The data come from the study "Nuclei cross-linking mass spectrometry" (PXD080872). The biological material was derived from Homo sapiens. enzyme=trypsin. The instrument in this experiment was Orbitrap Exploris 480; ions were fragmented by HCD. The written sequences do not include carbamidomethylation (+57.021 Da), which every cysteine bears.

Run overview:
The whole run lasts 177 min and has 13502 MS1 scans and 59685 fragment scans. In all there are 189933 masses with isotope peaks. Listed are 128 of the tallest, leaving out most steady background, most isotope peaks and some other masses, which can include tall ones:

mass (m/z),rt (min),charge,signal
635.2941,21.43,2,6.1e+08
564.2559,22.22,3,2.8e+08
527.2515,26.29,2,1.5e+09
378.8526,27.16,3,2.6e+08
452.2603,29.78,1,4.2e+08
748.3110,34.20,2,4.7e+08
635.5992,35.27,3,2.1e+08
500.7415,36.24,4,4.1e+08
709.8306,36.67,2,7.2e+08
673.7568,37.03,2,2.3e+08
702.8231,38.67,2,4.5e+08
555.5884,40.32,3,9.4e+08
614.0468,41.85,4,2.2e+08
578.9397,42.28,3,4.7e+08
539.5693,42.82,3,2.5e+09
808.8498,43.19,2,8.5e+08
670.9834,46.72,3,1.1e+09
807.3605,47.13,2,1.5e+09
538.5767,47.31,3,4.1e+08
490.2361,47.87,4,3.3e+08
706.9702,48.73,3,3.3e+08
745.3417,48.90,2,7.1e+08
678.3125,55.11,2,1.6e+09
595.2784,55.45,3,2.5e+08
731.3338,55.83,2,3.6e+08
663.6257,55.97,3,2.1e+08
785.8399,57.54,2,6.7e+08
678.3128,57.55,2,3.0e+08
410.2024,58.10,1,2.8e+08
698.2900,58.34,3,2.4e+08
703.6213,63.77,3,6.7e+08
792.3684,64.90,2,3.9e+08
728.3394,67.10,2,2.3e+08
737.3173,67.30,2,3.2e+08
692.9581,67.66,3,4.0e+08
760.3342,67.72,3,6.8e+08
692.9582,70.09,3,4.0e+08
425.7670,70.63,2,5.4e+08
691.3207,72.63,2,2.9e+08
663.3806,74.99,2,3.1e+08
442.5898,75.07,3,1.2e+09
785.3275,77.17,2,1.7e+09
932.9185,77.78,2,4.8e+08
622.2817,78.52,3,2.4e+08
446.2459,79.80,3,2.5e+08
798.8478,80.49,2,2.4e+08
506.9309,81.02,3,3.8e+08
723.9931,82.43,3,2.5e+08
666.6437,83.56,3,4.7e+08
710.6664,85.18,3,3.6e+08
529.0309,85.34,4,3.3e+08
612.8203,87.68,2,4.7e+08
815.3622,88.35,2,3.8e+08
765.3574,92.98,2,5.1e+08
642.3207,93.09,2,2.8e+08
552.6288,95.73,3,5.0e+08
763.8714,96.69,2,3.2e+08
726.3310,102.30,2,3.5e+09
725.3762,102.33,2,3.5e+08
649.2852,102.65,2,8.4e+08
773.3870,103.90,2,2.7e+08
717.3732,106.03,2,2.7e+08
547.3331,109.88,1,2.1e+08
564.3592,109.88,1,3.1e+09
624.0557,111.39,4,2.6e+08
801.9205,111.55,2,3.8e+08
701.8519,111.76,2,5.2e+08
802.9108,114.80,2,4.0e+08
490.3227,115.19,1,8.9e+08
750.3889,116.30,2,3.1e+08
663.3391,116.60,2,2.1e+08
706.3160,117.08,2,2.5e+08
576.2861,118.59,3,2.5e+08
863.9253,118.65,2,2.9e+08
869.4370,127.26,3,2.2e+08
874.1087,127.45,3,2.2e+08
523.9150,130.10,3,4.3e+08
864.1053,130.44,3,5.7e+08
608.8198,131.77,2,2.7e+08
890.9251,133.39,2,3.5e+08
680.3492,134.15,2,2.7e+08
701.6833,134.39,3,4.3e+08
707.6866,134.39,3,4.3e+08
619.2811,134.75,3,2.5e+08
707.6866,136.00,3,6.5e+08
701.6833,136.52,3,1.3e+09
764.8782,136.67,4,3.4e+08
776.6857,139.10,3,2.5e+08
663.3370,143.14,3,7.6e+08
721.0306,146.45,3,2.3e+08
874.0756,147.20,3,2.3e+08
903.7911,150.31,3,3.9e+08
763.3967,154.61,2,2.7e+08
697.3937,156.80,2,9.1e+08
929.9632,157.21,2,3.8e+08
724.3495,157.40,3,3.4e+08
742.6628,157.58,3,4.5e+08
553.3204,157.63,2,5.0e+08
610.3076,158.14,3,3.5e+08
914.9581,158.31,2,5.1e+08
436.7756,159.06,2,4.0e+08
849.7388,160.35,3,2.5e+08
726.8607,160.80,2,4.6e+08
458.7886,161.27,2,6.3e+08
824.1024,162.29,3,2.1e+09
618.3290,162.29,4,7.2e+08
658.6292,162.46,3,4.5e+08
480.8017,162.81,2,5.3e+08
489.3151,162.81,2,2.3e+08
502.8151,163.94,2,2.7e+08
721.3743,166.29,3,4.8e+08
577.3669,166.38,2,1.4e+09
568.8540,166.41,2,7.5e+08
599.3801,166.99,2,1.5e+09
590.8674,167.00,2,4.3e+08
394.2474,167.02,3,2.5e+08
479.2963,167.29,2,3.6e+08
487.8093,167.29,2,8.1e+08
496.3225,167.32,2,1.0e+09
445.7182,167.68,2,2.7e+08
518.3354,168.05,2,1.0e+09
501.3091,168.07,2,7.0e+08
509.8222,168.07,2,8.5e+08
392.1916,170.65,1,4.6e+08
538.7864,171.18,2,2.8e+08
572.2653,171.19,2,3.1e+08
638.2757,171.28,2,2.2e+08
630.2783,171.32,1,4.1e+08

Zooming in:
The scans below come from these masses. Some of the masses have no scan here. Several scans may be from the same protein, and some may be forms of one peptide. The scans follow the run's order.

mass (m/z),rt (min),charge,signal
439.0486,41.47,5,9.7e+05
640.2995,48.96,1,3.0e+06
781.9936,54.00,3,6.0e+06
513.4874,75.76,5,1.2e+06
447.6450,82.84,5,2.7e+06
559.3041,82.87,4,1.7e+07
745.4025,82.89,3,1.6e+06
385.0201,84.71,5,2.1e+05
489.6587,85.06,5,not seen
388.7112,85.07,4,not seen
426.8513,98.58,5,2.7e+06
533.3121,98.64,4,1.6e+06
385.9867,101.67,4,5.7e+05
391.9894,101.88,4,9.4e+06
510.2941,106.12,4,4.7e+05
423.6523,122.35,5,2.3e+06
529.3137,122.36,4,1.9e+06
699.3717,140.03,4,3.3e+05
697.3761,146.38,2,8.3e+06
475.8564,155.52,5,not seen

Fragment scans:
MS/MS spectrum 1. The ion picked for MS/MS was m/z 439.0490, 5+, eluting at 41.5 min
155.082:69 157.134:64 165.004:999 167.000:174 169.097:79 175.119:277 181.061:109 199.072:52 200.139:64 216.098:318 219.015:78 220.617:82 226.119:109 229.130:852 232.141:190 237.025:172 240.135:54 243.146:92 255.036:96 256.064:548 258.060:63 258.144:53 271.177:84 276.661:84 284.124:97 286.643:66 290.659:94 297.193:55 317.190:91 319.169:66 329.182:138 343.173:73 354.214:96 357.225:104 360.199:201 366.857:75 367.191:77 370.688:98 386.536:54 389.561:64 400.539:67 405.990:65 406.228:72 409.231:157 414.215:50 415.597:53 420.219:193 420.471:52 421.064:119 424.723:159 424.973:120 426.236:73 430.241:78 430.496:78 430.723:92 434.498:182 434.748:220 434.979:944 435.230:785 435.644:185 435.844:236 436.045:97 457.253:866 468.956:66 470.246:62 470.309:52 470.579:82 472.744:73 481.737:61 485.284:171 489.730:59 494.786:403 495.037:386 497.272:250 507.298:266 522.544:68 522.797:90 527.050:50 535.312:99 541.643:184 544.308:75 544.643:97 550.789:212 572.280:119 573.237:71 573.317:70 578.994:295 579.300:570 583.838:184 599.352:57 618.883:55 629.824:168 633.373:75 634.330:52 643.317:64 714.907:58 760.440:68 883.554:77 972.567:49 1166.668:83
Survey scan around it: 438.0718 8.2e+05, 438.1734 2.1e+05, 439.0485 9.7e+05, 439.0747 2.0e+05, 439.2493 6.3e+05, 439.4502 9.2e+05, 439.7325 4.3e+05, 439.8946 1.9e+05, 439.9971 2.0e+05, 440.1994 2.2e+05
Fragment matches: {"y1 +R": 175.119, "y2 +G": 232.141, "y3 +Q": 360.199, "y4 +P": 457.253, "y4^2": 229.130, "y5 +D": 572.280, "y5^2": 286.643, "y6 +A": 643.317, "y7^2 +P": 370.688, "y13^2": 714.907, "y15^3 +PP": 541.643, "b2 +SQ": 216.098, "b17^3": 578.994, "y3-17": 343.173, "y4-17^2": 220.617, "b2-17": 199.072, "p-17^5": 435.644, "int. GPA": 226.119, "int. PAD": 284.124, "int. PAK": 297.193, "int. GPAK": 354.214, "p-17^5+i": 435.844, "p-17^5+2i": 436.045}
Proposed peptide: SQGPAKPPPPRKPLPADPQGR
Probability: 99%
Protein: Disintegrin and metalloproteinase domain-containing protein 15 (ADAM15, Q13444)

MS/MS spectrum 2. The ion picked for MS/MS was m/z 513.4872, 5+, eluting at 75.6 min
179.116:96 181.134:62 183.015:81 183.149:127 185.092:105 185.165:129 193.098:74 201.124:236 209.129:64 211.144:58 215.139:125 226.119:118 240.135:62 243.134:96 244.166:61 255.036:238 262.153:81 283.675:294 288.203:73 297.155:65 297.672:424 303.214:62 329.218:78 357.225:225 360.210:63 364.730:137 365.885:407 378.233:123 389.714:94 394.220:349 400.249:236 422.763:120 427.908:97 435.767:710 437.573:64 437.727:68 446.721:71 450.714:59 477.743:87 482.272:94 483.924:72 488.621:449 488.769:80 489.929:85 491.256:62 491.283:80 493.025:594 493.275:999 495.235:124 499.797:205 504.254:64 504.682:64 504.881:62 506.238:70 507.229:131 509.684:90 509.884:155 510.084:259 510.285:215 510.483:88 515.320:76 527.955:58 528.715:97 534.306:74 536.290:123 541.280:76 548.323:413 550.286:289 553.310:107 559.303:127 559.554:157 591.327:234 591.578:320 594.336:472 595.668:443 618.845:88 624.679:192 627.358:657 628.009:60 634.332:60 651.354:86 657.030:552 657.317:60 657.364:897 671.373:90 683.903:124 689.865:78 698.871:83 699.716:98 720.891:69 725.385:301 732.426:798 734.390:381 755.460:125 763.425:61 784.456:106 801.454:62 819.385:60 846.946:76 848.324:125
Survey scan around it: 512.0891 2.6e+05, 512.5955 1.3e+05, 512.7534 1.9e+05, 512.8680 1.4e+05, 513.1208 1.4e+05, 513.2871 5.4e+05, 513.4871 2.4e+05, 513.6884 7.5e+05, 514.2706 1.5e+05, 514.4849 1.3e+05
Fragment matches: {"y7^2": 364.730, "y8^2 +A": 400.249, "y9^2 +A": 435.767, "y10^2 +Q": 499.797, "y11^2 +P": 548.323, "y11^3": 365.885, "y13^2 +SA": 627.358, "y14^2 +I": 683.903, "y15^2 +P": 732.426, "y15^3": 488.621, "y16^3 +H": 534.306, "y18^3 +PS": 595.668, "y19^3 +S": 624.679, "y20^3 +P": 657.030, "y22^3 +GA": 699.716, "b2 +TV": 201.124, "b3 +K": 329.218, "b5^2 +HG": 262.153, "b6 +A": 594.336, "b6^2": 297.672, "b8^2 +PS": 389.714, "b11^2 +PSH": 550.286, "b14^2 +PIS": 698.871, "b15^2 +A": 734.390, "b15^3": 489.929, "b17^2 +PQ": 846.946, "y10-17^2": 491.283, "y13-17^2": 618.845, "b11-18^2": 541.280, "b14-18^2": 689.865, "b15-18^2": 725.385, "p-18^5": 509.684, "p-17^5": 509.884, "int. PI-28": 183.149, "int. PS": 185.092, "int. PI": 211.144, "int. PQ": 226.119, "int. APQ": 297.155, "int. KHGA": 394.220, "int. PSPSH": 506.238, "p-17^5+i": 510.084, "p-17^5+2i": 510.285, "p-17^5+3i": 510.483, "y20^3+i": 657.364}
Proposed peptide: TVKHGAPSPSHPISAPQAAAAAALRR as its M+1 isotope
Probability: 99%
Protein: Nuclear pore complex protein Nup214 (NUP214, P35658)

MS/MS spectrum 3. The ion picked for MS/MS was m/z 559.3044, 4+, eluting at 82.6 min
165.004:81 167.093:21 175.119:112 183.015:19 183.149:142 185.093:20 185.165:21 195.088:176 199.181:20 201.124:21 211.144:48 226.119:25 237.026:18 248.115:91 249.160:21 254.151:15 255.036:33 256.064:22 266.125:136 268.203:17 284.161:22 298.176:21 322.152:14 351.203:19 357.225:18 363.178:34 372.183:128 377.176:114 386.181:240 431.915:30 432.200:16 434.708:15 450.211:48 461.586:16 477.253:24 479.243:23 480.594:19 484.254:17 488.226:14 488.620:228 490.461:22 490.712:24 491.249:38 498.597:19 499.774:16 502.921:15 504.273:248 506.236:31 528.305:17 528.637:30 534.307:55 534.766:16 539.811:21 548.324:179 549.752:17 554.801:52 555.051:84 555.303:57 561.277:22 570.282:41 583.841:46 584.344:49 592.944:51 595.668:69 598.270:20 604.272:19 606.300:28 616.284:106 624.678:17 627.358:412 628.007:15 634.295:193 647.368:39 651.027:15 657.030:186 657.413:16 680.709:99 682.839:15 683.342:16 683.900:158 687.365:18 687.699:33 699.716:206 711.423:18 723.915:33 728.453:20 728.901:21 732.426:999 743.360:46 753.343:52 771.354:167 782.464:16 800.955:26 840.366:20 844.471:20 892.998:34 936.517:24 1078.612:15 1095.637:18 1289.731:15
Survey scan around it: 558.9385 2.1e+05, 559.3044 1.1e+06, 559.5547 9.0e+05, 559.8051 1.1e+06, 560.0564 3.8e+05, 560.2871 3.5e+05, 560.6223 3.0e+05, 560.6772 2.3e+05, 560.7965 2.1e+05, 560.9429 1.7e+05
Fragment matches: {"y1 +R": 175.119, "y6": 657.413, "y7 +A": 728.453, "y11": 1095.637, "y11^2": 548.324, "y12^2 +A": 583.841, "y13^2 +S": 627.358, "y14^2 +I": 683.900, "y15^2 +P": 732.426, "y15^3": 488.620, "y16^2 +H": 800.955, "y16^3": 534.307, "y17^2 +S": 844.471, "y18^2 +P": 892.998, "y18^3": 595.668, "y19^2 +S": 936.517, "y19^3": 624.678, "y20^3 +P": 657.030, "y21^3 +A": 680.709, "y22^3 +G": 699.716, "b2 +HG": 195.088, "b3 +A": 266.125, "b4 +P": 363.178, "b5 +S": 450.211, "b7 +PS": 634.295, "b8 +H": 771.354, "b8^2": 386.181, "b9^2 +P": 434.708, "b10^2 +I": 491.249, "b11^2 +S": 534.766, "b12^2 +A": 570.282, "b14^2 +PQ": 682.839, "b15^3 +A": 479.243, "b16^3 +A": 502.921, "b22^3": 687.365, "y7-17": 711.423, "y8-17": 782.464, "y11-17": 1078.612, "y11-17^2": 539.811, "y15-17^2": 723.915, "b3-18": 248.115, "b5-18": 432.200, "b7-18": 616.284, "b8-18": 753.343, "b8-18^2": 377.176, "b12-18^2": 561.277, "a2": 167.093, "a7": 606.300, "a8": 743.360, "p-18^4": 554.801, "p-17^4": 555.051, "int. PI-28": 183.149, "int. PS": 185.093, "int. IS": 201.124, "int. PI": 211.144, "int. PQ": 226.119, "int. PIS": 298.176, "int. PSH": 322.152, "int. PSPSH": 506.236, "p-17^4+i": 555.303, "y12^2+i": 584.344, "b14^2+i": 683.342, "b22^3+i": 687.699}
Proposed peptide: HGAPSPSHPISAPQAAAAAALRR
Probability: 99%
Protein: Nuclear pore complex protein Nup214 (NUP214, P35658)

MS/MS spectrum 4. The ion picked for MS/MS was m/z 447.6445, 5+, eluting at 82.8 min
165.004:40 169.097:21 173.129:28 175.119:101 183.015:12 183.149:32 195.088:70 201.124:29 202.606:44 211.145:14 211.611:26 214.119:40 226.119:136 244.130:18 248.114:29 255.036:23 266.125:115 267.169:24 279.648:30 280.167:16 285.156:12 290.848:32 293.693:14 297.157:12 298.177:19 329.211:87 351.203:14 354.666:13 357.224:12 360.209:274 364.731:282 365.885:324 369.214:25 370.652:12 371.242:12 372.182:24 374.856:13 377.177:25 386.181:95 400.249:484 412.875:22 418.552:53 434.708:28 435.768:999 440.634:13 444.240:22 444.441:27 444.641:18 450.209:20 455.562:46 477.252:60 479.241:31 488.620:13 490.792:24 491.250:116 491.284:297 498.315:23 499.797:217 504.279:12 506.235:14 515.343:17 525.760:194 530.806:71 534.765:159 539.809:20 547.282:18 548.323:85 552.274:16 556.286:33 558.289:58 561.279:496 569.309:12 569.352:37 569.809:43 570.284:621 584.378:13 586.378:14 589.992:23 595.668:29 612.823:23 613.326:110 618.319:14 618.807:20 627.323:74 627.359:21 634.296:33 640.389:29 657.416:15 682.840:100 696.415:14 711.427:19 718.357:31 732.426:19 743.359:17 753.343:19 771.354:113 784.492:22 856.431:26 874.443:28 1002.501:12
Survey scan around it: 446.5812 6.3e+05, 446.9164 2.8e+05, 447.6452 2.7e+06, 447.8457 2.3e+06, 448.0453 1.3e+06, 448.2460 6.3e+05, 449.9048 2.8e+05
The same neutral mass as scan 3, at another charge and at about the same time. Recurring here: that scan's b15^3, y1, y6, y11^2, y13^2, y15^2, y15^3 and y18^3.
Fragment matches: {"y1 +R": 175.119, "y4 +ALR": 515.343, "y5 +A": 586.378, "y5^2": 293.693, "y6 +A": 657.416, "y6^2": 329.211, "y7^2 +A": 364.731, "y8^2 +A": 400.249, "y8^3": 267.169, "y9^2 +A": 435.768, "y9^3": 290.848, "y10^2 +Q": 499.797, "y11^2 +P": 548.323, "y11^3": 365.885, "y13^2 +SA": 627.359, "y15^2 +PI": 732.426, "y15^3": 488.620, "y18^3 +PSH": 595.668, "b2 +HG": 195.088, "b3 +A": 266.125, "b5 +PS": 450.209, "b7 +PS": 634.296, "b8 +H": 771.354, "b8^2": 386.181, "b9^2 +P": 434.708, "b10^2 +I": 491.250, "b11^2 +S": 534.765, "b12^2 +A": 570.284, "b13^2 +P": 618.807, "b13^3": 412.875, "b14^2 +Q": 682.840, "b14^3": 455.562, "b15^2 +A": 718.357, "b15^3": 479.241, "y4-17": 498.315, "y5-17": 569.352, "y6-17": 640.389, "y7-17": 711.427, "y10-17^2": 491.284, "y11-17^2": 539.809, "b3-18": 248.114, "b8-18": 753.343, "b8-18^2": 377.177, "b11-18^2": 525.760, "b12-18^2": 561.279, "a8": 743.359, "p-17^5": 444.240, "int. AP": 169.097, "int. IS-28": 173.129, "int. PI-28": 183.149, "int. IS": 201.124, "int. PI": 211.145, "int. AAA": 214.119, "int. PQ": 226.119, "int. PIS-18": 280.167, "int. AAAA": 285.156, "int. APQ": 297.157, "int. PIS": 298.177, "int. PISA": 369.214, "int. PSPSH": 506.235, "p-17^5+i": 444.441, "p-17^5+2i": 444.641}
Proposed peptide: HGAPSPSHPISAPQAAAAAALRR
Probability: 99%
Protein: Nuclear pore complex protein Nup214 (NUP214, P35658)

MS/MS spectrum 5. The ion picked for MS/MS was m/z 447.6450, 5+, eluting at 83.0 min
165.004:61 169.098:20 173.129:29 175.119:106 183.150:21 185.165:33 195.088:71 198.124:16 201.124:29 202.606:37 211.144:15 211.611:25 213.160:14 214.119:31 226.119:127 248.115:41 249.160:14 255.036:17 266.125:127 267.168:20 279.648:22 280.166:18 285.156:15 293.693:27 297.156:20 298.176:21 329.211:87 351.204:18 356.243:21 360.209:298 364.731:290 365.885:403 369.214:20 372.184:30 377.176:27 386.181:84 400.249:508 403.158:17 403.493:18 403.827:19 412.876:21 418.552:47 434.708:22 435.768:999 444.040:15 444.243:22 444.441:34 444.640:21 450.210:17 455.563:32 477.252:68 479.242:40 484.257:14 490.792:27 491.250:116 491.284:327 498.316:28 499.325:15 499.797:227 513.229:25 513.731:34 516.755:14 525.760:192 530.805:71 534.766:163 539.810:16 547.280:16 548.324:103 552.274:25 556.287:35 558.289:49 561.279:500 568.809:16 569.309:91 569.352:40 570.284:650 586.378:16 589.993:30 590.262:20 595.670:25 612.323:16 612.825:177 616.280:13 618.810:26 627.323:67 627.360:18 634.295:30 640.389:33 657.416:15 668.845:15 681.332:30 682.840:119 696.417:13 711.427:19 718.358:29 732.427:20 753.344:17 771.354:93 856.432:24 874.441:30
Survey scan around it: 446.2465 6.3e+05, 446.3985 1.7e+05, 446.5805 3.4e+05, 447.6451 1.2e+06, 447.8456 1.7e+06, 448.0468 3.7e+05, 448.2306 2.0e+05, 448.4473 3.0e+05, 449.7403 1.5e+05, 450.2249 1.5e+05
The same neutral mass as scan 3, at another charge and at about the same time. The peaks in common include scan 3's b14^2, b15^3, y1, y6, y11^2, y13^2, y15^2 and y18^3.
Fragment matches: {"y1 +R": 175.119, "y5": 586.378, "y5^2": 293.693, "y6 +A": 657.416, "y6^2": 329.211, "y7^2 +A": 364.731, "y8^2 +A": 400.249, "y8^3": 267.168, "y9^2 +A": 435.768, "y10^2 +Q": 499.797, "y11^2 +P": 548.324, "y11^3": 365.885, "y13^2 +SA": 627.360, "y15^2 +PI": 732.427, "y18^3 +PSH": 595.670, "b2 +HG": 195.088, "b3 +A": 266.125, "b5 +PS": 450.210, "b7 +PS": 634.295, "b8 +H": 771.354, "b8^2": 386.181, "b9^2 +P": 434.708, "b10^2 +I": 491.250, "b11^2 +S": 534.766, "b12^2 +A": 570.284, "b13^2 +P": 618.810, "b13^3": 412.876, "b14^2 +Q": 682.840, "b14^3": 455.563, "b15^2 +A": 718.358, "b15^3": 479.242, "y4-17": 498.316, "y5-17": 569.352, "y6-17": 640.389, "y7-17": 711.427, "y10-17^2": 491.284, "y11-17^2": 539.810, "b3-18": 248.115, "b7-18": 616.280, "b8-18": 753.344, "b8-18^2": 377.176, "b11-18^2": 525.760, "b12-18^2": 561.279, "p-18^5": 444.040, "p-17^5": 444.243, "int. AP": 169.098, "int. IS-28": 173.129, "int. PI-28": 183.150, "int. PQ-28": 198.124, "int. IS": 201.124, "int. PI": 211.144, "int. AAA": 214.119, "int. PQ": 226.119, "int. PIS-18": 280.166, "int. AAAA": 285.156, "int. APQ": 297.156, "int. PIS": 298.176, "int. PISA": 369.214, "p-17^5+i": 444.441, "p-17^5+2i": 444.640}
Proposed peptide: HGAPSPSHPISAPQAAAAAALRR
Probability: 99%
Protein: Nuclear pore complex protein Nup214 (NUP214, P35658)

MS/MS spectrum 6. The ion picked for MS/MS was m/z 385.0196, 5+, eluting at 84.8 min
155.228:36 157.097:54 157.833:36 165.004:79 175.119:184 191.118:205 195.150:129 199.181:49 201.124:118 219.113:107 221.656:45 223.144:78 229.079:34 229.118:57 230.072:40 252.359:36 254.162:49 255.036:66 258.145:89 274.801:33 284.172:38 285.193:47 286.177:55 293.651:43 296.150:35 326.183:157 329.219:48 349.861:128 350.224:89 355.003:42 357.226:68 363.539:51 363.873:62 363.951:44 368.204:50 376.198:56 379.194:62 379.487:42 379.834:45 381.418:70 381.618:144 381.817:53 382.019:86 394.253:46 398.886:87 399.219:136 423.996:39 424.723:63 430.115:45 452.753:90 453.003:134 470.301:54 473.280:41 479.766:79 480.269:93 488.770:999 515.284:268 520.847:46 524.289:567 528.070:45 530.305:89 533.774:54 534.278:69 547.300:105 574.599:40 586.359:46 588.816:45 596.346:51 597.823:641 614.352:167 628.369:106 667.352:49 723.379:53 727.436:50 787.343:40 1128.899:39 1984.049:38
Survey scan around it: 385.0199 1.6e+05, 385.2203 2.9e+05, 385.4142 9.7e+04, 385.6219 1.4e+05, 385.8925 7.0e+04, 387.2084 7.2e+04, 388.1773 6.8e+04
Fragment matches: {"y2 +HK": 284.172, "y3^2 +P": 191.118, "y7": 723.379, "y9^2 +PR": 488.770, "y9^3": 326.183, "y10^2 +A": 524.289, "y10^3": 349.861, "y11^2 +F": 597.823, "y11^3": 398.886, "b2 +LD": 229.118, "b4 +KL": 470.301, "b5^2 +T": 286.177, "b6 +G": 628.369, "b7 +V": 727.436, "b9^2 +FA": 473.280, "y9-18^2": 479.766, "y10-18^2": 515.284, "y11-18^2": 588.816, "y13-17^2": 667.352, "a2": 201.124, "a3": 329.219, "p-18^5": 381.418, "p-17^5": 381.618, "int. GV": 157.097, "int. FA": 219.113, "int. PR": 254.162, "int. TGV": 258.145, "p-17^5+i": 381.817, "p-17^5+2i": 382.019, "y9-18^2+i": 480.269}
Proposed peptide: LDKLTGVFAPRPSTGPHK
Probability: 99%
Protein: Small ribosomal subunit protein eS4, X isoform (RPS4X, P62701) (or a close relative)

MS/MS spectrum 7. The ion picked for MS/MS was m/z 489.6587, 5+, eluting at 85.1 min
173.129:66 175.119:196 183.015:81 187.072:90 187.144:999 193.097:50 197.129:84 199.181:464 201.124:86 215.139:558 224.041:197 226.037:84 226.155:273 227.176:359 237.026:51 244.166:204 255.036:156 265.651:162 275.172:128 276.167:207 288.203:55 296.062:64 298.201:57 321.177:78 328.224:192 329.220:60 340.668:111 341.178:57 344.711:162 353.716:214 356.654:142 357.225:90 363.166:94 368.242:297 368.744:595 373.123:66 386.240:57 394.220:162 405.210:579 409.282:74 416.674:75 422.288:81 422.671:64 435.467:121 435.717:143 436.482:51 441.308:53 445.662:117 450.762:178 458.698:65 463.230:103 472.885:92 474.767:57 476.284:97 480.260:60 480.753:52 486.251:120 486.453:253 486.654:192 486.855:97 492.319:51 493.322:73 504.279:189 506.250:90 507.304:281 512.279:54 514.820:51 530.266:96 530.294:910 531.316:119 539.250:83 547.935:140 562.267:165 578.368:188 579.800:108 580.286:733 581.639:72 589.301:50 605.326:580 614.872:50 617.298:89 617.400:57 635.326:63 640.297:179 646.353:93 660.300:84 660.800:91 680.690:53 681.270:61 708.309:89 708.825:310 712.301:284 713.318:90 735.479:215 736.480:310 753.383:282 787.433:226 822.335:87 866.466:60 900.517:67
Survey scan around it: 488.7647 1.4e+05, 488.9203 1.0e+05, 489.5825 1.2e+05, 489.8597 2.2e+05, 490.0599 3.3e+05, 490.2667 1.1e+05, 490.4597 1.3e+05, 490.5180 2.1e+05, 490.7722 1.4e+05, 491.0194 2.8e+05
Fragment matches: {"y5": 681.270, "y6^2 +Y": 422.671, "y10^2": 660.300, "y11^2 +P": 708.825, "y11^3": 472.885, "y13^3 +PK": 547.935, "y14^3 +P": 580.286, "b5": 578.368, "b6^2 +Q": 353.716, "b9^2 +PPK": 514.820, "b6-18^2": 344.711, "a2": 197.129, "p-17^5": 486.251, "p-17^5+i": 486.453, "p-17^5+2i": 486.654, "p-17^5+3i": 486.855, "y10^2+i": 660.800}
Proposed peptide: [Gln->pyro-Glu]-QLKPKQPPKPPQIHYCDVCK
Probability: 90%
Protein: Zinc finger RNA-binding protein (ZFR, Q96KR1)

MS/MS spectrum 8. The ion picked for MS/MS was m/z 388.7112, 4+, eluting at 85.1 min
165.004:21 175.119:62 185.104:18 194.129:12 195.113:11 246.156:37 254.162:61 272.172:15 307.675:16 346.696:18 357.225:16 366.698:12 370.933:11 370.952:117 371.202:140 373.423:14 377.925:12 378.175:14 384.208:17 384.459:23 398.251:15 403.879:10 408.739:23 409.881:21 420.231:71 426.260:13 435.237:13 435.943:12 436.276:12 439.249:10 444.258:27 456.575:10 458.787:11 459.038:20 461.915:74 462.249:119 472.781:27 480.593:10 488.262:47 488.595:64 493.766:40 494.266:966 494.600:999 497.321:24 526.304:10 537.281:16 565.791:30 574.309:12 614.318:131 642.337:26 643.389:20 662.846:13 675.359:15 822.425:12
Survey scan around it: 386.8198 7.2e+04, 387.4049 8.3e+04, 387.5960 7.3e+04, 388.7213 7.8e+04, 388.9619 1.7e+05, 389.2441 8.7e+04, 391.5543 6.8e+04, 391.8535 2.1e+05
Fragment matches: {"y1 +R": 175.119, "y2 +P": 272.172, "y3 +Y": 435.237, "y5^2 +TR": 346.696, "y6^2 +F": 420.231, "y7^2 +F": 493.766, "y8^2 +S": 537.281, "y9^2 +G": 565.791, "y10^2 +P": 614.318, "y10^3": 409.881, "y11^3 +R": 461.915, "y12^3 +P": 494.266, "y12^4": 370.952, "y2-18": 254.162, "y4-17": 574.309, "y5-17": 675.359, "y6-17": 822.425, "b5-17": 462.249, "p-18^4": 384.208, "int. PRPGSF": 642.337, "y12^4+i": 371.202, "p-18^4+i": 384.459, "y12^3+i": 494.600}
Proposed peptide: APRPGSFFTRYPR
Probability: 99%
Protein: FAD-dependent oxidoreductase domain-containing protein 2 (FOXRED2, Q8IWF2)

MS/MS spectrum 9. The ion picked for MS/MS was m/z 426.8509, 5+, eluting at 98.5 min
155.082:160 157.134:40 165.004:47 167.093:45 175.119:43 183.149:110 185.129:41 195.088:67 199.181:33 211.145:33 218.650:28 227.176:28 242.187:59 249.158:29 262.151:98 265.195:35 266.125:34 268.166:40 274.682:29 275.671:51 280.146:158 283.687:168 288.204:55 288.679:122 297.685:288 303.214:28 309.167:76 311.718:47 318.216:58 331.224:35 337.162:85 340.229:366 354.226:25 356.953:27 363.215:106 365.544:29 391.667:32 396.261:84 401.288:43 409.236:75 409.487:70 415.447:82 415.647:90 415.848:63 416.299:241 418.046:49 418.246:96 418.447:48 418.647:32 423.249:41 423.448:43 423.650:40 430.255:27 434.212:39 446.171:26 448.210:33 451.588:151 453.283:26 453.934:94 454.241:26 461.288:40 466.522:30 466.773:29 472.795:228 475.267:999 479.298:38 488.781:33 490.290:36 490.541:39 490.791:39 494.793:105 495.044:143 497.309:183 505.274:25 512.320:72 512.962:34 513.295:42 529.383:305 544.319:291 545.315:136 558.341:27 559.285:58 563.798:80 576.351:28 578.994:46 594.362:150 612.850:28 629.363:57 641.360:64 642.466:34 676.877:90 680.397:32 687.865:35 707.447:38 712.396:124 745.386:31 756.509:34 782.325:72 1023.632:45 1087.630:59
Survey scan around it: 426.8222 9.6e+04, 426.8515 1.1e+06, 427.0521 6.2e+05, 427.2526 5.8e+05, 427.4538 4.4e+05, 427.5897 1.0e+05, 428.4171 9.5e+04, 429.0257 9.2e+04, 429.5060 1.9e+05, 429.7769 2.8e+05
Fragment matches: {"y2 +RK": 303.214, "y3 +L": 416.299, "y4 +L": 529.383, "y4^2": 265.195, "y5 +L": 642.466, "y6 +N": 756.509, "y9 +PSM[Oxidation]": 1087.630, "y9^2": 544.319, "y9^3": 363.215, "y10^2 +H": 612.850, "y11^2 +G": 641.360, "y12^2 +A": 676.877, "y12^3": 451.588, "y13^2 +A": 712.396, "y13^3": 475.267, "y14^3 +I": 512.962, "y15^3 +P": 545.315, "y16^3 +T": 578.994, "y19^5 +PLK": 415.447, "b2 +GP": 155.082, "b3 +L": 268.166, "b4 +K": 396.261, "b5 +T": 497.309, "b5^2": 249.158, "b6 +P": 594.362, "b6^2": 297.685, "b7 +I": 707.447, "b7^2": 354.226, "b14^2": 687.865, "y9-64": 1023.632, "y9-64^2": 512.320, "y13-64^2": 680.397, "b5-18": 479.298, "b6-18": 576.351, "b6-18^2": 288.679, "b11-18^2": 513.295, "p-18^5": 423.249, "p-17^5": 423.448, "int. IA-28": 157.134, "int. GH-28": 167.093, "int. PL-28": 183.149, "int. IA": 185.129, "int. GH": 195.088, "int. LL-28": 199.181, "int. PL": 211.145, "int. LL": 227.176, "int. LK": 242.187, "int. AGH": 266.125, "int. AAGH": 337.162, "int. PSM[Oxidation]N": 446.171, "y19^5+i": 415.647, "y19^5+2i": 415.848, "p-17^5+i": 423.650}
Proposed peptide: GPLKTPIAAGHPSM[Oxidation]NLLLRK
Probability: 99%
Protein: Isocitrate dehydrogenase [NAD] subunit alpha, mitochondrial (IDH3A, P50213)

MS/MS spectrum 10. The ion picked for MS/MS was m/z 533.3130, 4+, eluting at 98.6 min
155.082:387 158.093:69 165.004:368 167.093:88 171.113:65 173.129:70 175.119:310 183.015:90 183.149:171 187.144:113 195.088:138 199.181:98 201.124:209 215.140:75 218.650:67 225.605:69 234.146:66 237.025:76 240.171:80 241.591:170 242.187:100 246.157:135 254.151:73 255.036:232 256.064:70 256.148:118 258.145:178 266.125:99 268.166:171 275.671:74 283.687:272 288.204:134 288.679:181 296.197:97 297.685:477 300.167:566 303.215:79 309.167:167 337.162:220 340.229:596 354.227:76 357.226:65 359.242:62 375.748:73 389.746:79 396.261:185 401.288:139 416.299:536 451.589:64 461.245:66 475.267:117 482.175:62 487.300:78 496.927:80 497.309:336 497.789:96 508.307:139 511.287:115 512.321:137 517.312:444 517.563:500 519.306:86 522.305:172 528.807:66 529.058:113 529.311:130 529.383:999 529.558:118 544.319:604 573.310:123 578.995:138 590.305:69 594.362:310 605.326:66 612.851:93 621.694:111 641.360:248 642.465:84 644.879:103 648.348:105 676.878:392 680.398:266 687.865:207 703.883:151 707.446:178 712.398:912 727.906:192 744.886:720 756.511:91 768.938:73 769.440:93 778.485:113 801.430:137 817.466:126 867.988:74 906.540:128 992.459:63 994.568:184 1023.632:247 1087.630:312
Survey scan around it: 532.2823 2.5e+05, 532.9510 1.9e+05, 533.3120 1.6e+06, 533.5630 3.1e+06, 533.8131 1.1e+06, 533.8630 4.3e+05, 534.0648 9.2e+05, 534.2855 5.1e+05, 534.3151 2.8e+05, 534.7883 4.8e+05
The same neutral mass as scan 9, in a different charge state and at about the same time. Recurring here: that scan's y9^2, y10^2, y11^2, y12^2, y12^3, y13^2, y13^3 and y16^3.
Fragment matches: {"y2 +RK": 303.215, "y3 +L": 416.299, "y4 +L": 529.383, "y5 +L": 642.465, "y6 +N": 756.511, "y9 +PSM[Oxidation]": 1087.630, "y9^2": 544.319, "y10^2 +H": 612.851, "y11^2 +G": 641.360, "y12^2 +A": 676.878, "y12^3": 451.589, "y13^2 +A": 712.398, "y13^3": 475.267, "y14^2 +I": 768.938, "y15^2 +P": 817.466, "y16^2 +T": 867.988, "y16^3": 578.995, "y17^3 +K": 621.694, "b2 +GP": 155.082, "b3 +L": 268.166, "b4 +K": 396.261, "b5 +T": 497.309, "b6 +P": 594.362, "b6^2": 297.685, "b7 +I": 707.446, "b7^2": 354.227, "b8 +A": 778.485, "b8^2": 389.746, "b10 +AG": 906.540, "b11^2 +H": 522.305, "b14^2 +PSM[Oxidation]": 687.865, "b15^2 +N": 744.886, "b15^3": 496.927, "b16^2 +L": 801.430, "y9-64": 1023.632, "y9-64^2": 512.321, "y12-64^2": 644.879, "y13-64^2": 680.398, "y13-17^2": 703.883, "b6-18^2": 288.679, "a3": 240.171, "p-64^4": 517.312, "p-18^4": 528.807, "p-17^4": 529.058, "int. GH-28": 167.093, "int. GH": 195.088, "int. LK": 242.187, "int. AGH": 266.125, "int. AAGH": 337.162, "p-64^4+i": 517.563, "p-17^4+i": 529.311, "p-17^4+2i": 529.558, "y14^2+i": 769.440}
Proposed peptide: GPLKTPIAAGHPSM[Oxidation]NLLLRK
Probability: 99%
Protein: Isocitrate dehydrogenase [NAD] subunit alpha, mitochondrial (IDH3A, P50213)

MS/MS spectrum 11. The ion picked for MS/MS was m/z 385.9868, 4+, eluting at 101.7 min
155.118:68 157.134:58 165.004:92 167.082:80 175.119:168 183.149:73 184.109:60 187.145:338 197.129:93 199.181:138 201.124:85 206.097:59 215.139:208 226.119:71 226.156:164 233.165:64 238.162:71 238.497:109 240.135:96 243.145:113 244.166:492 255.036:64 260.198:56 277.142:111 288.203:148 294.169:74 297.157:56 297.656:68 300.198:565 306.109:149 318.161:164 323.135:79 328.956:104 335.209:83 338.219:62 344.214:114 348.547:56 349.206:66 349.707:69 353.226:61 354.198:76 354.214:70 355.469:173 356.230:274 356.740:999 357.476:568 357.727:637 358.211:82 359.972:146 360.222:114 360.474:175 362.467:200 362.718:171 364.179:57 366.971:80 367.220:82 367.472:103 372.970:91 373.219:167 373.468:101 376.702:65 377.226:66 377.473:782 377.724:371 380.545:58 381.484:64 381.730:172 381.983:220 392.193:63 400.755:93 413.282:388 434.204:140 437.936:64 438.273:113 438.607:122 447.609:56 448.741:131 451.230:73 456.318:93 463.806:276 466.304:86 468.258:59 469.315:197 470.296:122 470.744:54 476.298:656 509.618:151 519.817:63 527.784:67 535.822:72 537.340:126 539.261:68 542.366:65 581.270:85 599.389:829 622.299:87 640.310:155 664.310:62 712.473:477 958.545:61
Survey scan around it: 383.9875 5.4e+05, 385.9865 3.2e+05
Fragment matches: {"y2 +PK": 244.166, "y5 +GKL": 542.366, "y6 +G": 599.389, "y6^2": 300.198, "y7 +L": 712.473, "y7^2": 356.740, "y7^3": 238.162, "y8^2 +I": 413.282, "y9^2 +T": 463.806, "y10^2 +F": 537.340, "y13^3 +PQK": 476.298, "y13^4": 357.476, "b4": 468.258, "y2-18": 226.156, "b3-17": 323.135, "b4-17": 451.230, "b4-17^2": 226.119, "a2": 184.109, "p-18^4": 381.484, "p-17^4": 381.730, "int. GGK": 243.145, "int. PQK": 354.214, "int. LGGK": 356.230, "y13^4+i": 357.727, "p-17^4+i": 381.983}
Proposed peptide: NPQKFTILGGKLPK
Probability: 99%
Protein: ATP-dependent zinc metalloprotease YME1L1 (YME1L1, Q96TA2)

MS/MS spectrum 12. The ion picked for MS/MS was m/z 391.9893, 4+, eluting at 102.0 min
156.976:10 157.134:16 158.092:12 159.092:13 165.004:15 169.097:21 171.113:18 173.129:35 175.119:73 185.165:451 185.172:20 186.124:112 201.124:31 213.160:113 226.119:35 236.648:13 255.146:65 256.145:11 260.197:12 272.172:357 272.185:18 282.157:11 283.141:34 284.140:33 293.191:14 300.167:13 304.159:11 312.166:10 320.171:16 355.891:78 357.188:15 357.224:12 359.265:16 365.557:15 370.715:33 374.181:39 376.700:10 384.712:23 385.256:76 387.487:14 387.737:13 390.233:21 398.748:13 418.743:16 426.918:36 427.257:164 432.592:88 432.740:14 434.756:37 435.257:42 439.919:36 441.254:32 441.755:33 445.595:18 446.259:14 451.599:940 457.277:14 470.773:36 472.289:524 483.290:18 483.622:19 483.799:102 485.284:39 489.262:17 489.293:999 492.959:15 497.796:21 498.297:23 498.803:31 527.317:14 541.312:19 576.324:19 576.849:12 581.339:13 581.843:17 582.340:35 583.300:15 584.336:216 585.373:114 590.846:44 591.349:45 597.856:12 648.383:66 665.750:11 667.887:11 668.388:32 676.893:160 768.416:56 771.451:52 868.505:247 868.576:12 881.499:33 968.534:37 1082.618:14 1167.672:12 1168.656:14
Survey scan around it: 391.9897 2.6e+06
Fragment matches: {"y1 +R": 175.119, "y2 +P": 272.172, "y3 +L": 385.256, "y4 +S": 472.289, "y4^2": 236.648, "y5 +I": 585.373, "y5^2": 293.191, "y6 +W": 771.451, "y7 +P": 868.505, "y7^2": 434.756, "y8^2 +K": 498.803, "y10 +GN": 1167.672, "y10^2": 584.336, "y11^2 +K": 648.383, "y11^3": 432.592, "y12^2 +G": 676.893, "y12^3": 451.599, "y13^3 +I": 489.293, "b2 +VI": 213.160, "b11^2": 590.846, "y1-17": 158.092, "y2-17": 255.146, "y12-18^2": 667.887, "y12-17^2": 668.388, "b11-18^2": 581.843, "a2": 185.165, "p-18^4": 387.487, "p-17^4": 387.737, "int. IG": 171.113, "int. IS-28": 173.129, "int. GK": 186.124, "int. IS": 201.124, "int. PW-28": 256.145, "int. PW": 284.140, "int. KGN": 300.167, "int. GKGN": 357.188, "imm. W": 159.092, "b11^2+i": 591.349}
Proposed peptide: VIGKGNKPWISLPR
Probability: 99%
Protein: Small ribosomal subunit protein eS4, X isoform (RPS4X, P62701)

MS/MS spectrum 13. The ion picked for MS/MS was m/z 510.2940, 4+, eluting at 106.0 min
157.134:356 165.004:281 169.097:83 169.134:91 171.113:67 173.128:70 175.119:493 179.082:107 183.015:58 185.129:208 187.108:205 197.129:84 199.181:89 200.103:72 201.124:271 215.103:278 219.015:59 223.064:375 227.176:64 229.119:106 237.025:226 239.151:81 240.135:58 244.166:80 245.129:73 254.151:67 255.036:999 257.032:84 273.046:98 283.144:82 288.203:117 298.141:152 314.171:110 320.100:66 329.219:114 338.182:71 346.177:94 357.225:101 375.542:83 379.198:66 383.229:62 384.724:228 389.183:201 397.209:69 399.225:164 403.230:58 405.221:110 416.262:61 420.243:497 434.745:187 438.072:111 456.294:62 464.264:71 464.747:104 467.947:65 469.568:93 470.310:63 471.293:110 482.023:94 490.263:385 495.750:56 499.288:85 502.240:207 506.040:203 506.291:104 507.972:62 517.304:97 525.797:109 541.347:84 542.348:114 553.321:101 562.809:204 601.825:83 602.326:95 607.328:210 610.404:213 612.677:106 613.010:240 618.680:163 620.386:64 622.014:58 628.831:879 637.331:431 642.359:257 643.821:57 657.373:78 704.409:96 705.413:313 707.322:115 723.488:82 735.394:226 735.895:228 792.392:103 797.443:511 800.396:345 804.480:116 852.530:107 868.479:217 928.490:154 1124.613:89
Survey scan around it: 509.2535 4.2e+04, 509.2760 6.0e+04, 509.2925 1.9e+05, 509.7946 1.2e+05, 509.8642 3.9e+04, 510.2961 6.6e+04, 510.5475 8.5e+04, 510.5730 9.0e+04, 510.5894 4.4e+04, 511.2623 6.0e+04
Fragment matches: {"y1 +R": 175.119, "y3 +ID": 403.230, "y4 +S": 490.263, "y5 +F": 637.331, "y6 +Y": 800.396, "y7 +K": 928.490, "y7^2": 464.747, "y9 +PV": 1124.613, "y9^2": 562.809, "y9^3": 375.542, "y12^2 +PFT": 735.394, "y15^3 +QKK": 618.680, "y15^4": 464.264, "y16^3 +A": 642.359, "y16^4": 482.023, "b2 +LA": 185.129, "b12^3": 467.947, "b16^3": 622.014, "a2": 157.134, "p-17^4": 506.040, "int. PFT": 346.177, "int. AQKK": 456.294, "p-17^4+i": 506.291, "y12^2+i": 735.895}
Proposed peptide: LAQKKPFTPVKYFSIDR
Probability: 99%
Protein: Phenylalanine--tRNA ligase alpha subunit (FARSA, Q9Y285)

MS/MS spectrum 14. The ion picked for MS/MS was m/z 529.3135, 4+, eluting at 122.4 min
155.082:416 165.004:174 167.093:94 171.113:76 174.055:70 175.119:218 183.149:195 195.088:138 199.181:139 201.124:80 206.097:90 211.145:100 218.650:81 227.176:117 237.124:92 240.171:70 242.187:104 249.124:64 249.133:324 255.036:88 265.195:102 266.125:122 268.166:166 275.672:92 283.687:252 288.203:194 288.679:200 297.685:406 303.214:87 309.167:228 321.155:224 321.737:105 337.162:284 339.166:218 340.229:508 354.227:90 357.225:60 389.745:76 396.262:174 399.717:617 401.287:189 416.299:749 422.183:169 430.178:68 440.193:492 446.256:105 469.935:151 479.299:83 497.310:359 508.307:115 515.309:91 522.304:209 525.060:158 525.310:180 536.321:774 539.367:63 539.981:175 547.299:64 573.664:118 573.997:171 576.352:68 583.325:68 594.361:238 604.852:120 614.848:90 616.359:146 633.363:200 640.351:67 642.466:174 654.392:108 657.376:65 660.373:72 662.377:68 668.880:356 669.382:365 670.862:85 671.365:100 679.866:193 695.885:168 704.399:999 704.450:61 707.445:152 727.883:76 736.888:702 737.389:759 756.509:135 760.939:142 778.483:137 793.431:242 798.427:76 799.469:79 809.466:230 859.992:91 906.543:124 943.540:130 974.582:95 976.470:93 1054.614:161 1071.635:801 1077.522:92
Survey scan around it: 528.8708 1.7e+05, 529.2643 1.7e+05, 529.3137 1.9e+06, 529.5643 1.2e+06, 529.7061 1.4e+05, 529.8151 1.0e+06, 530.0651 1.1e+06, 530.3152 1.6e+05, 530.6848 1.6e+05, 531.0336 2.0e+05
Against scan 9, this peptide measures about 15.99 Da lighter. The peaks in common include scan 9's b6^2, b7, b7^2, y2, y3, y4^2, y5 and y6. Moved by the same mass, divided by the ion's charge: scan 9's b14^2 to 679.866, y9 to 1071.635, y9^2 to 536.321, y10^2 to 604.852, y11^2 to 633.363.
Fragment matches: {"y2 +RK": 303.214, "y3 +L": 416.299, "y4^2 +L": 265.195, "y5 +L": 642.466, "y5^2": 321.737, "y6 +N": 756.509, "y8 +SM": 974.582, "y9 +P": 1071.635, "y9^2": 536.321, "y10^2 +H": 604.852, "y11^2 +G": 633.363, "y12^2 +A": 668.880, "y12^3": 446.256, "y13^2 +A": 704.399, "y13^3": 469.935, "y14^2 +I": 760.939, "y15^2 +P": 809.466, "y15^3": 539.981, "y16^2 +T": 859.992, "y16^3": 573.664, "y17^3 +K": 616.359, "b2 +GP": 155.082, "b3 +L": 268.166, "b4 +K": 396.262, "b5 +T": 497.310, "b6 +P": 594.361, "b6^2": 297.685, "b7 +I": 707.445, "b7^2": 354.227, "b8 +A": 778.483, "b8^2": 389.745, "b10 +AG": 906.543, "b11^2 +H": 522.304, "b14^2 +PSM": 679.866, "b15^2 +N": 736.888, "b16^2 +L": 793.431, "y9-17": 1054.614, "y12-17^2": 660.373, "y13-17^2": 695.885, "b5-18": 479.299, "b6-18": 576.352, "b6-18^2": 288.679, "b14-18^2": 670.862, "b15-18^2": 727.883, "a3": 240.171, "p-17^4": 525.060, "int. GH-28": 167.093, "int. PL-28": 183.149, "int. GH": 195.088, "int. LL-28": 199.181, "int. PL": 211.145, "int. LL": 227.176, "int. LK": 242.187, "int. AGH": 266.125, "int. AAGH": 337.162, "int. PSMN": 430.178, "int. PIAAGH": 547.299, "p-17^4+i": 525.310, "y16^3+i": 573.997, "y12^2+i": 669.382, "b14-18^2+i": 671.365, "b15^2+i": 737.389}
Proposed peptide: GPLKTPIAAGHPSMNLLLRK
Probability: 98%
Protein: Isocitrate dehydrogenase [NAD] subunit alpha, mitochondrial (IDH3A, P50213)

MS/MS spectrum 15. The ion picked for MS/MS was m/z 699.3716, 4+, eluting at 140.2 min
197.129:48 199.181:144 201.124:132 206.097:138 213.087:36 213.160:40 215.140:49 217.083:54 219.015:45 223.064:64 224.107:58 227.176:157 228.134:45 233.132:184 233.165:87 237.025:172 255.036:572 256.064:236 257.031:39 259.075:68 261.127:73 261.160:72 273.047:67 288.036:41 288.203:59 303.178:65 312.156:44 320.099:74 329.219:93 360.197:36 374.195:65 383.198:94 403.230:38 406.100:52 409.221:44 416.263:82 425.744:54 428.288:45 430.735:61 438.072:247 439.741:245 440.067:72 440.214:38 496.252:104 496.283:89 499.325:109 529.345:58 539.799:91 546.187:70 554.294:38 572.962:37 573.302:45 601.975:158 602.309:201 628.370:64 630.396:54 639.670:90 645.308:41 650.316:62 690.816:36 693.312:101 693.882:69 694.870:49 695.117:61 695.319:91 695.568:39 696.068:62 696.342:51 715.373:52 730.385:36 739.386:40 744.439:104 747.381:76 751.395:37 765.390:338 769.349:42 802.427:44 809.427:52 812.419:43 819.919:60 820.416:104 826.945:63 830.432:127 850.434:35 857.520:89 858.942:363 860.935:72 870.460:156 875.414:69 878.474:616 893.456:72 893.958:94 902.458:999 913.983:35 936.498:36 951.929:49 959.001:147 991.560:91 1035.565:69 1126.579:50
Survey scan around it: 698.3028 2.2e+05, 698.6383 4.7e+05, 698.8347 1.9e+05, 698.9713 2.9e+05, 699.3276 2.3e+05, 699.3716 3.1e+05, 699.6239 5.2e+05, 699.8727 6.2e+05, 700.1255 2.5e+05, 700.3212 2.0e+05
Fragment matches: {"y7": 936.498, "y8 +V": 1035.565, "y11^2 +THL": 693.882, "y12^2 +D": 751.395, "y14^2 +GT": 830.432, "y15^2 +G": 858.942, "y15^3": 572.962, "y16^2 +S": 902.458, "y16^3": 601.975, "y17^2 +I": 959.001, "y17^3": 639.670, "b2 +TV": 201.124, "b4 +AH": 409.221, "b5 +S": 496.252, "b8 +PTA": 765.390, "b8^2": 383.198, "b9 +L": 878.474, "b9^2": 439.741, "b10 +I": 991.560, "b10^2": 496.283, "b11^2 +S": 539.799, "y15-64^2": 826.945, "y15-17^2": 850.434, "y16-64^2": 870.460, "y16-18^2": 893.456, "b8-18": 747.381, "b8-18^2": 374.195, "b9-18^2": 430.735, "p-18^4": 694.870, "p-17^4": 695.117, "int. LI-28": 199.181, "int. LV": 213.160, "int. TD": 217.083, "int. LI": 227.176, "int. LM[Oxidation]-28": 233.132, "int. LM[Oxidation]": 261.127, "y15^3+i": 573.302, "y16^3+i": 602.309, "y16-18^2+i": 893.958}
Proposed peptide: TVAHSPTALISGGTDTHLVFRPLM[Oxidation]EK
Probability: 90%
Protein: U3 small nucleolar RNA-associated protein 4 homolog (UTP4, Q969X6)

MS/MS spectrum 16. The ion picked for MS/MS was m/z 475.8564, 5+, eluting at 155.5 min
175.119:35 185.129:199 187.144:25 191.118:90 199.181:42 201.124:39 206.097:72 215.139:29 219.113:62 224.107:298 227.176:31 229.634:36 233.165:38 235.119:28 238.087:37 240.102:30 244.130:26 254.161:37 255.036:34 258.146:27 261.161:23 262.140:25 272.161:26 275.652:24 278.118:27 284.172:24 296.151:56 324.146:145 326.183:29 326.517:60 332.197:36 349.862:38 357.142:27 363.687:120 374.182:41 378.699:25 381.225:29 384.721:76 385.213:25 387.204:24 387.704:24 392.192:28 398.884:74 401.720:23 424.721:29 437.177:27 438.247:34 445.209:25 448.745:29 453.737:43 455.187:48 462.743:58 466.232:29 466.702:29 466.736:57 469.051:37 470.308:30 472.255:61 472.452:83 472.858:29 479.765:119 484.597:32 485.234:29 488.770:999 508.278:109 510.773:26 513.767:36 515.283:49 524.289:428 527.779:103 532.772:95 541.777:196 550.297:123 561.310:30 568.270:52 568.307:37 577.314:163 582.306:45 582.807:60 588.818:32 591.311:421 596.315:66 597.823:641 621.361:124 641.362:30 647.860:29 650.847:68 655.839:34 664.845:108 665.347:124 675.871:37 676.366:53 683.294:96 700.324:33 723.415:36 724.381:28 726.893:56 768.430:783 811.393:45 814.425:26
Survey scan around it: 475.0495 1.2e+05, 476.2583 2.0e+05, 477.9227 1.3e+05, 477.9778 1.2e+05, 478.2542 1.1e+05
Compared with scan 6, this peptide measures about 454.18 Da heavier. The peaks in common include that scan's y2, y3^2, y9^2, y9^3, y10^2, y10^3, y11^2 and y11^3. Shifted by that mass: that scan's b2 to 683.294 (b5 here).
Fragment matches: {"y2 +HK": 284.172, "y3 +P": 381.225, "y3^2": 191.118, "y4 +G": 438.247, "y9^2": 488.770, "y9^3": 326.183, "y10^2 +A": 524.289, "y10^3": 349.862, "y11^2 +F": 597.823, "y11^3": 398.884, "y13^2 +GV": 675.871, "y14^3 +T": 484.597, "b2 +HW": 324.146, "b3 +M": 455.187, "b4 +L": 568.270, "b5 +D": 683.294, "b6 +K": 811.393, "b7^2 +L": 462.743, "b9^2 +TG": 541.777, "b10^2 +V": 591.311, "b11^2 +F": 664.845, "y9-18^2": 479.765, "y10-18^2": 515.283, "y11-18^2": 588.818, "b3-18": 437.177, "b7-18^2": 453.737, "b9-18^2": 532.772, "b10-18^2": 582.306, "b11-18^2": 655.839, "a2": 296.151, "p-18^5": 472.255, "p-17^5": 472.452, "int. LT-28": 187.144, "int. LT": 215.139, "int. FA": 219.113, "int. PH": 235.119, "int. DK": 244.130, "int. PR": 254.161, "int. TGV": 258.146, "int. LTG": 272.161, "int. PRPSTG": 596.315, "b10-18^2+i": 582.807, "b11^2+i": 665.347}
Proposed peptide: HWMLDKLTGVFAPRPSTGPHK
Probability: 99%
Protein: Small ribosomal subunit protein eS4, X isoform (RPS4X, P62701) (or a close relative)

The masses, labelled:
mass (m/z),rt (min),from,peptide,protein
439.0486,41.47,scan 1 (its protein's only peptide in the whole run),SQGPAKPPPPRKPLPADPQGR,ADAM15 (rests on one peptide)
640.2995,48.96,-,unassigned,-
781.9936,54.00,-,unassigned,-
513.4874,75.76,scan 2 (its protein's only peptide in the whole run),TVKHGAPSPSHPISAPQAAAAAALRR as its M+1 isotope,NUP214 (rests on one peptide)
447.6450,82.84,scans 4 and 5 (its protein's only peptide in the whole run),HGAPSPSHPISAPQAAAAAALRR,NUP214 (rests on one peptide)
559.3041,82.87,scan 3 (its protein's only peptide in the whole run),HGAPSPSHPISAPQAAAAAALRR,NUP214 (rests on one peptide)
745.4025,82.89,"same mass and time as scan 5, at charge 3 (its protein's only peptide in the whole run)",HGAPSPSHPISAPQAAAAAALRR,NUP214 (rests on one peptide)
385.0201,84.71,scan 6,LDKLTGVFAPRPSTGPHK,RPS4X (or a close relative)
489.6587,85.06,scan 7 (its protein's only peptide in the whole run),[Gln->pyro-Glu]-QLKPKQPPKPPQIHYCDVCK,ZFR (rests on one peptide)
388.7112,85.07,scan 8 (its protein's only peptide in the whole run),APRPGSFFTRYPR,FOXRED2 (rests on one peptide)
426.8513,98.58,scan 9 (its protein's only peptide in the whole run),GPLKTPIAAGHPSM[Oxidation]NLLLRK,IDH3A (rests on one peptide)
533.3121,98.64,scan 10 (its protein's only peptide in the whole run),GPLKTPIAAGHPSM[Oxidation]NLLLRK,IDH3A (rests on one peptide)
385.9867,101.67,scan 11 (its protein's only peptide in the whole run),NPQKFTILGGKLPK,YME1L1 (rests on one peptide)
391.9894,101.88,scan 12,VIGKGNKPWISLPR,RPS4X
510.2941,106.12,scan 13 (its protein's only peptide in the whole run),LAQKKPFTPVKYFSIDR,FARSA (rests on one peptide)
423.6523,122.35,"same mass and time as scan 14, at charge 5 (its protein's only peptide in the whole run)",GPLKTPIAAGHPSMNLLLRK,IDH3A (rests on one peptide)
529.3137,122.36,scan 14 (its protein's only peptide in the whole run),GPLKTPIAAGHPSMNLLLRK,IDH3A (rests on one peptide)
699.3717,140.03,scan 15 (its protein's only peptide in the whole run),TVAHSPTALISGGTDTHLVFRPLM[Oxidation]EK,UTP4 (rests on one peptide)
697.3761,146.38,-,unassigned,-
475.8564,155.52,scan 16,HWMLDKLTGVFAPRPSTGPHK,RPS4X (or a close relative)

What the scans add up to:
- Scans 2, 3, 4 and 5: 2 peptides of Nuclear pore complex protein Nup214 (NUP214, P35658). These scans cover residues 1074-1099 of its 2090 residues.
- Scans 6, 12 and 16: 3 peptides of Small ribosomal subunit protein eS4, X isoform (RPS4X, P62701). These scans cover residues 17-37 and 227-240 of its 263 residues. 2 of the peptides could also come from a close relative.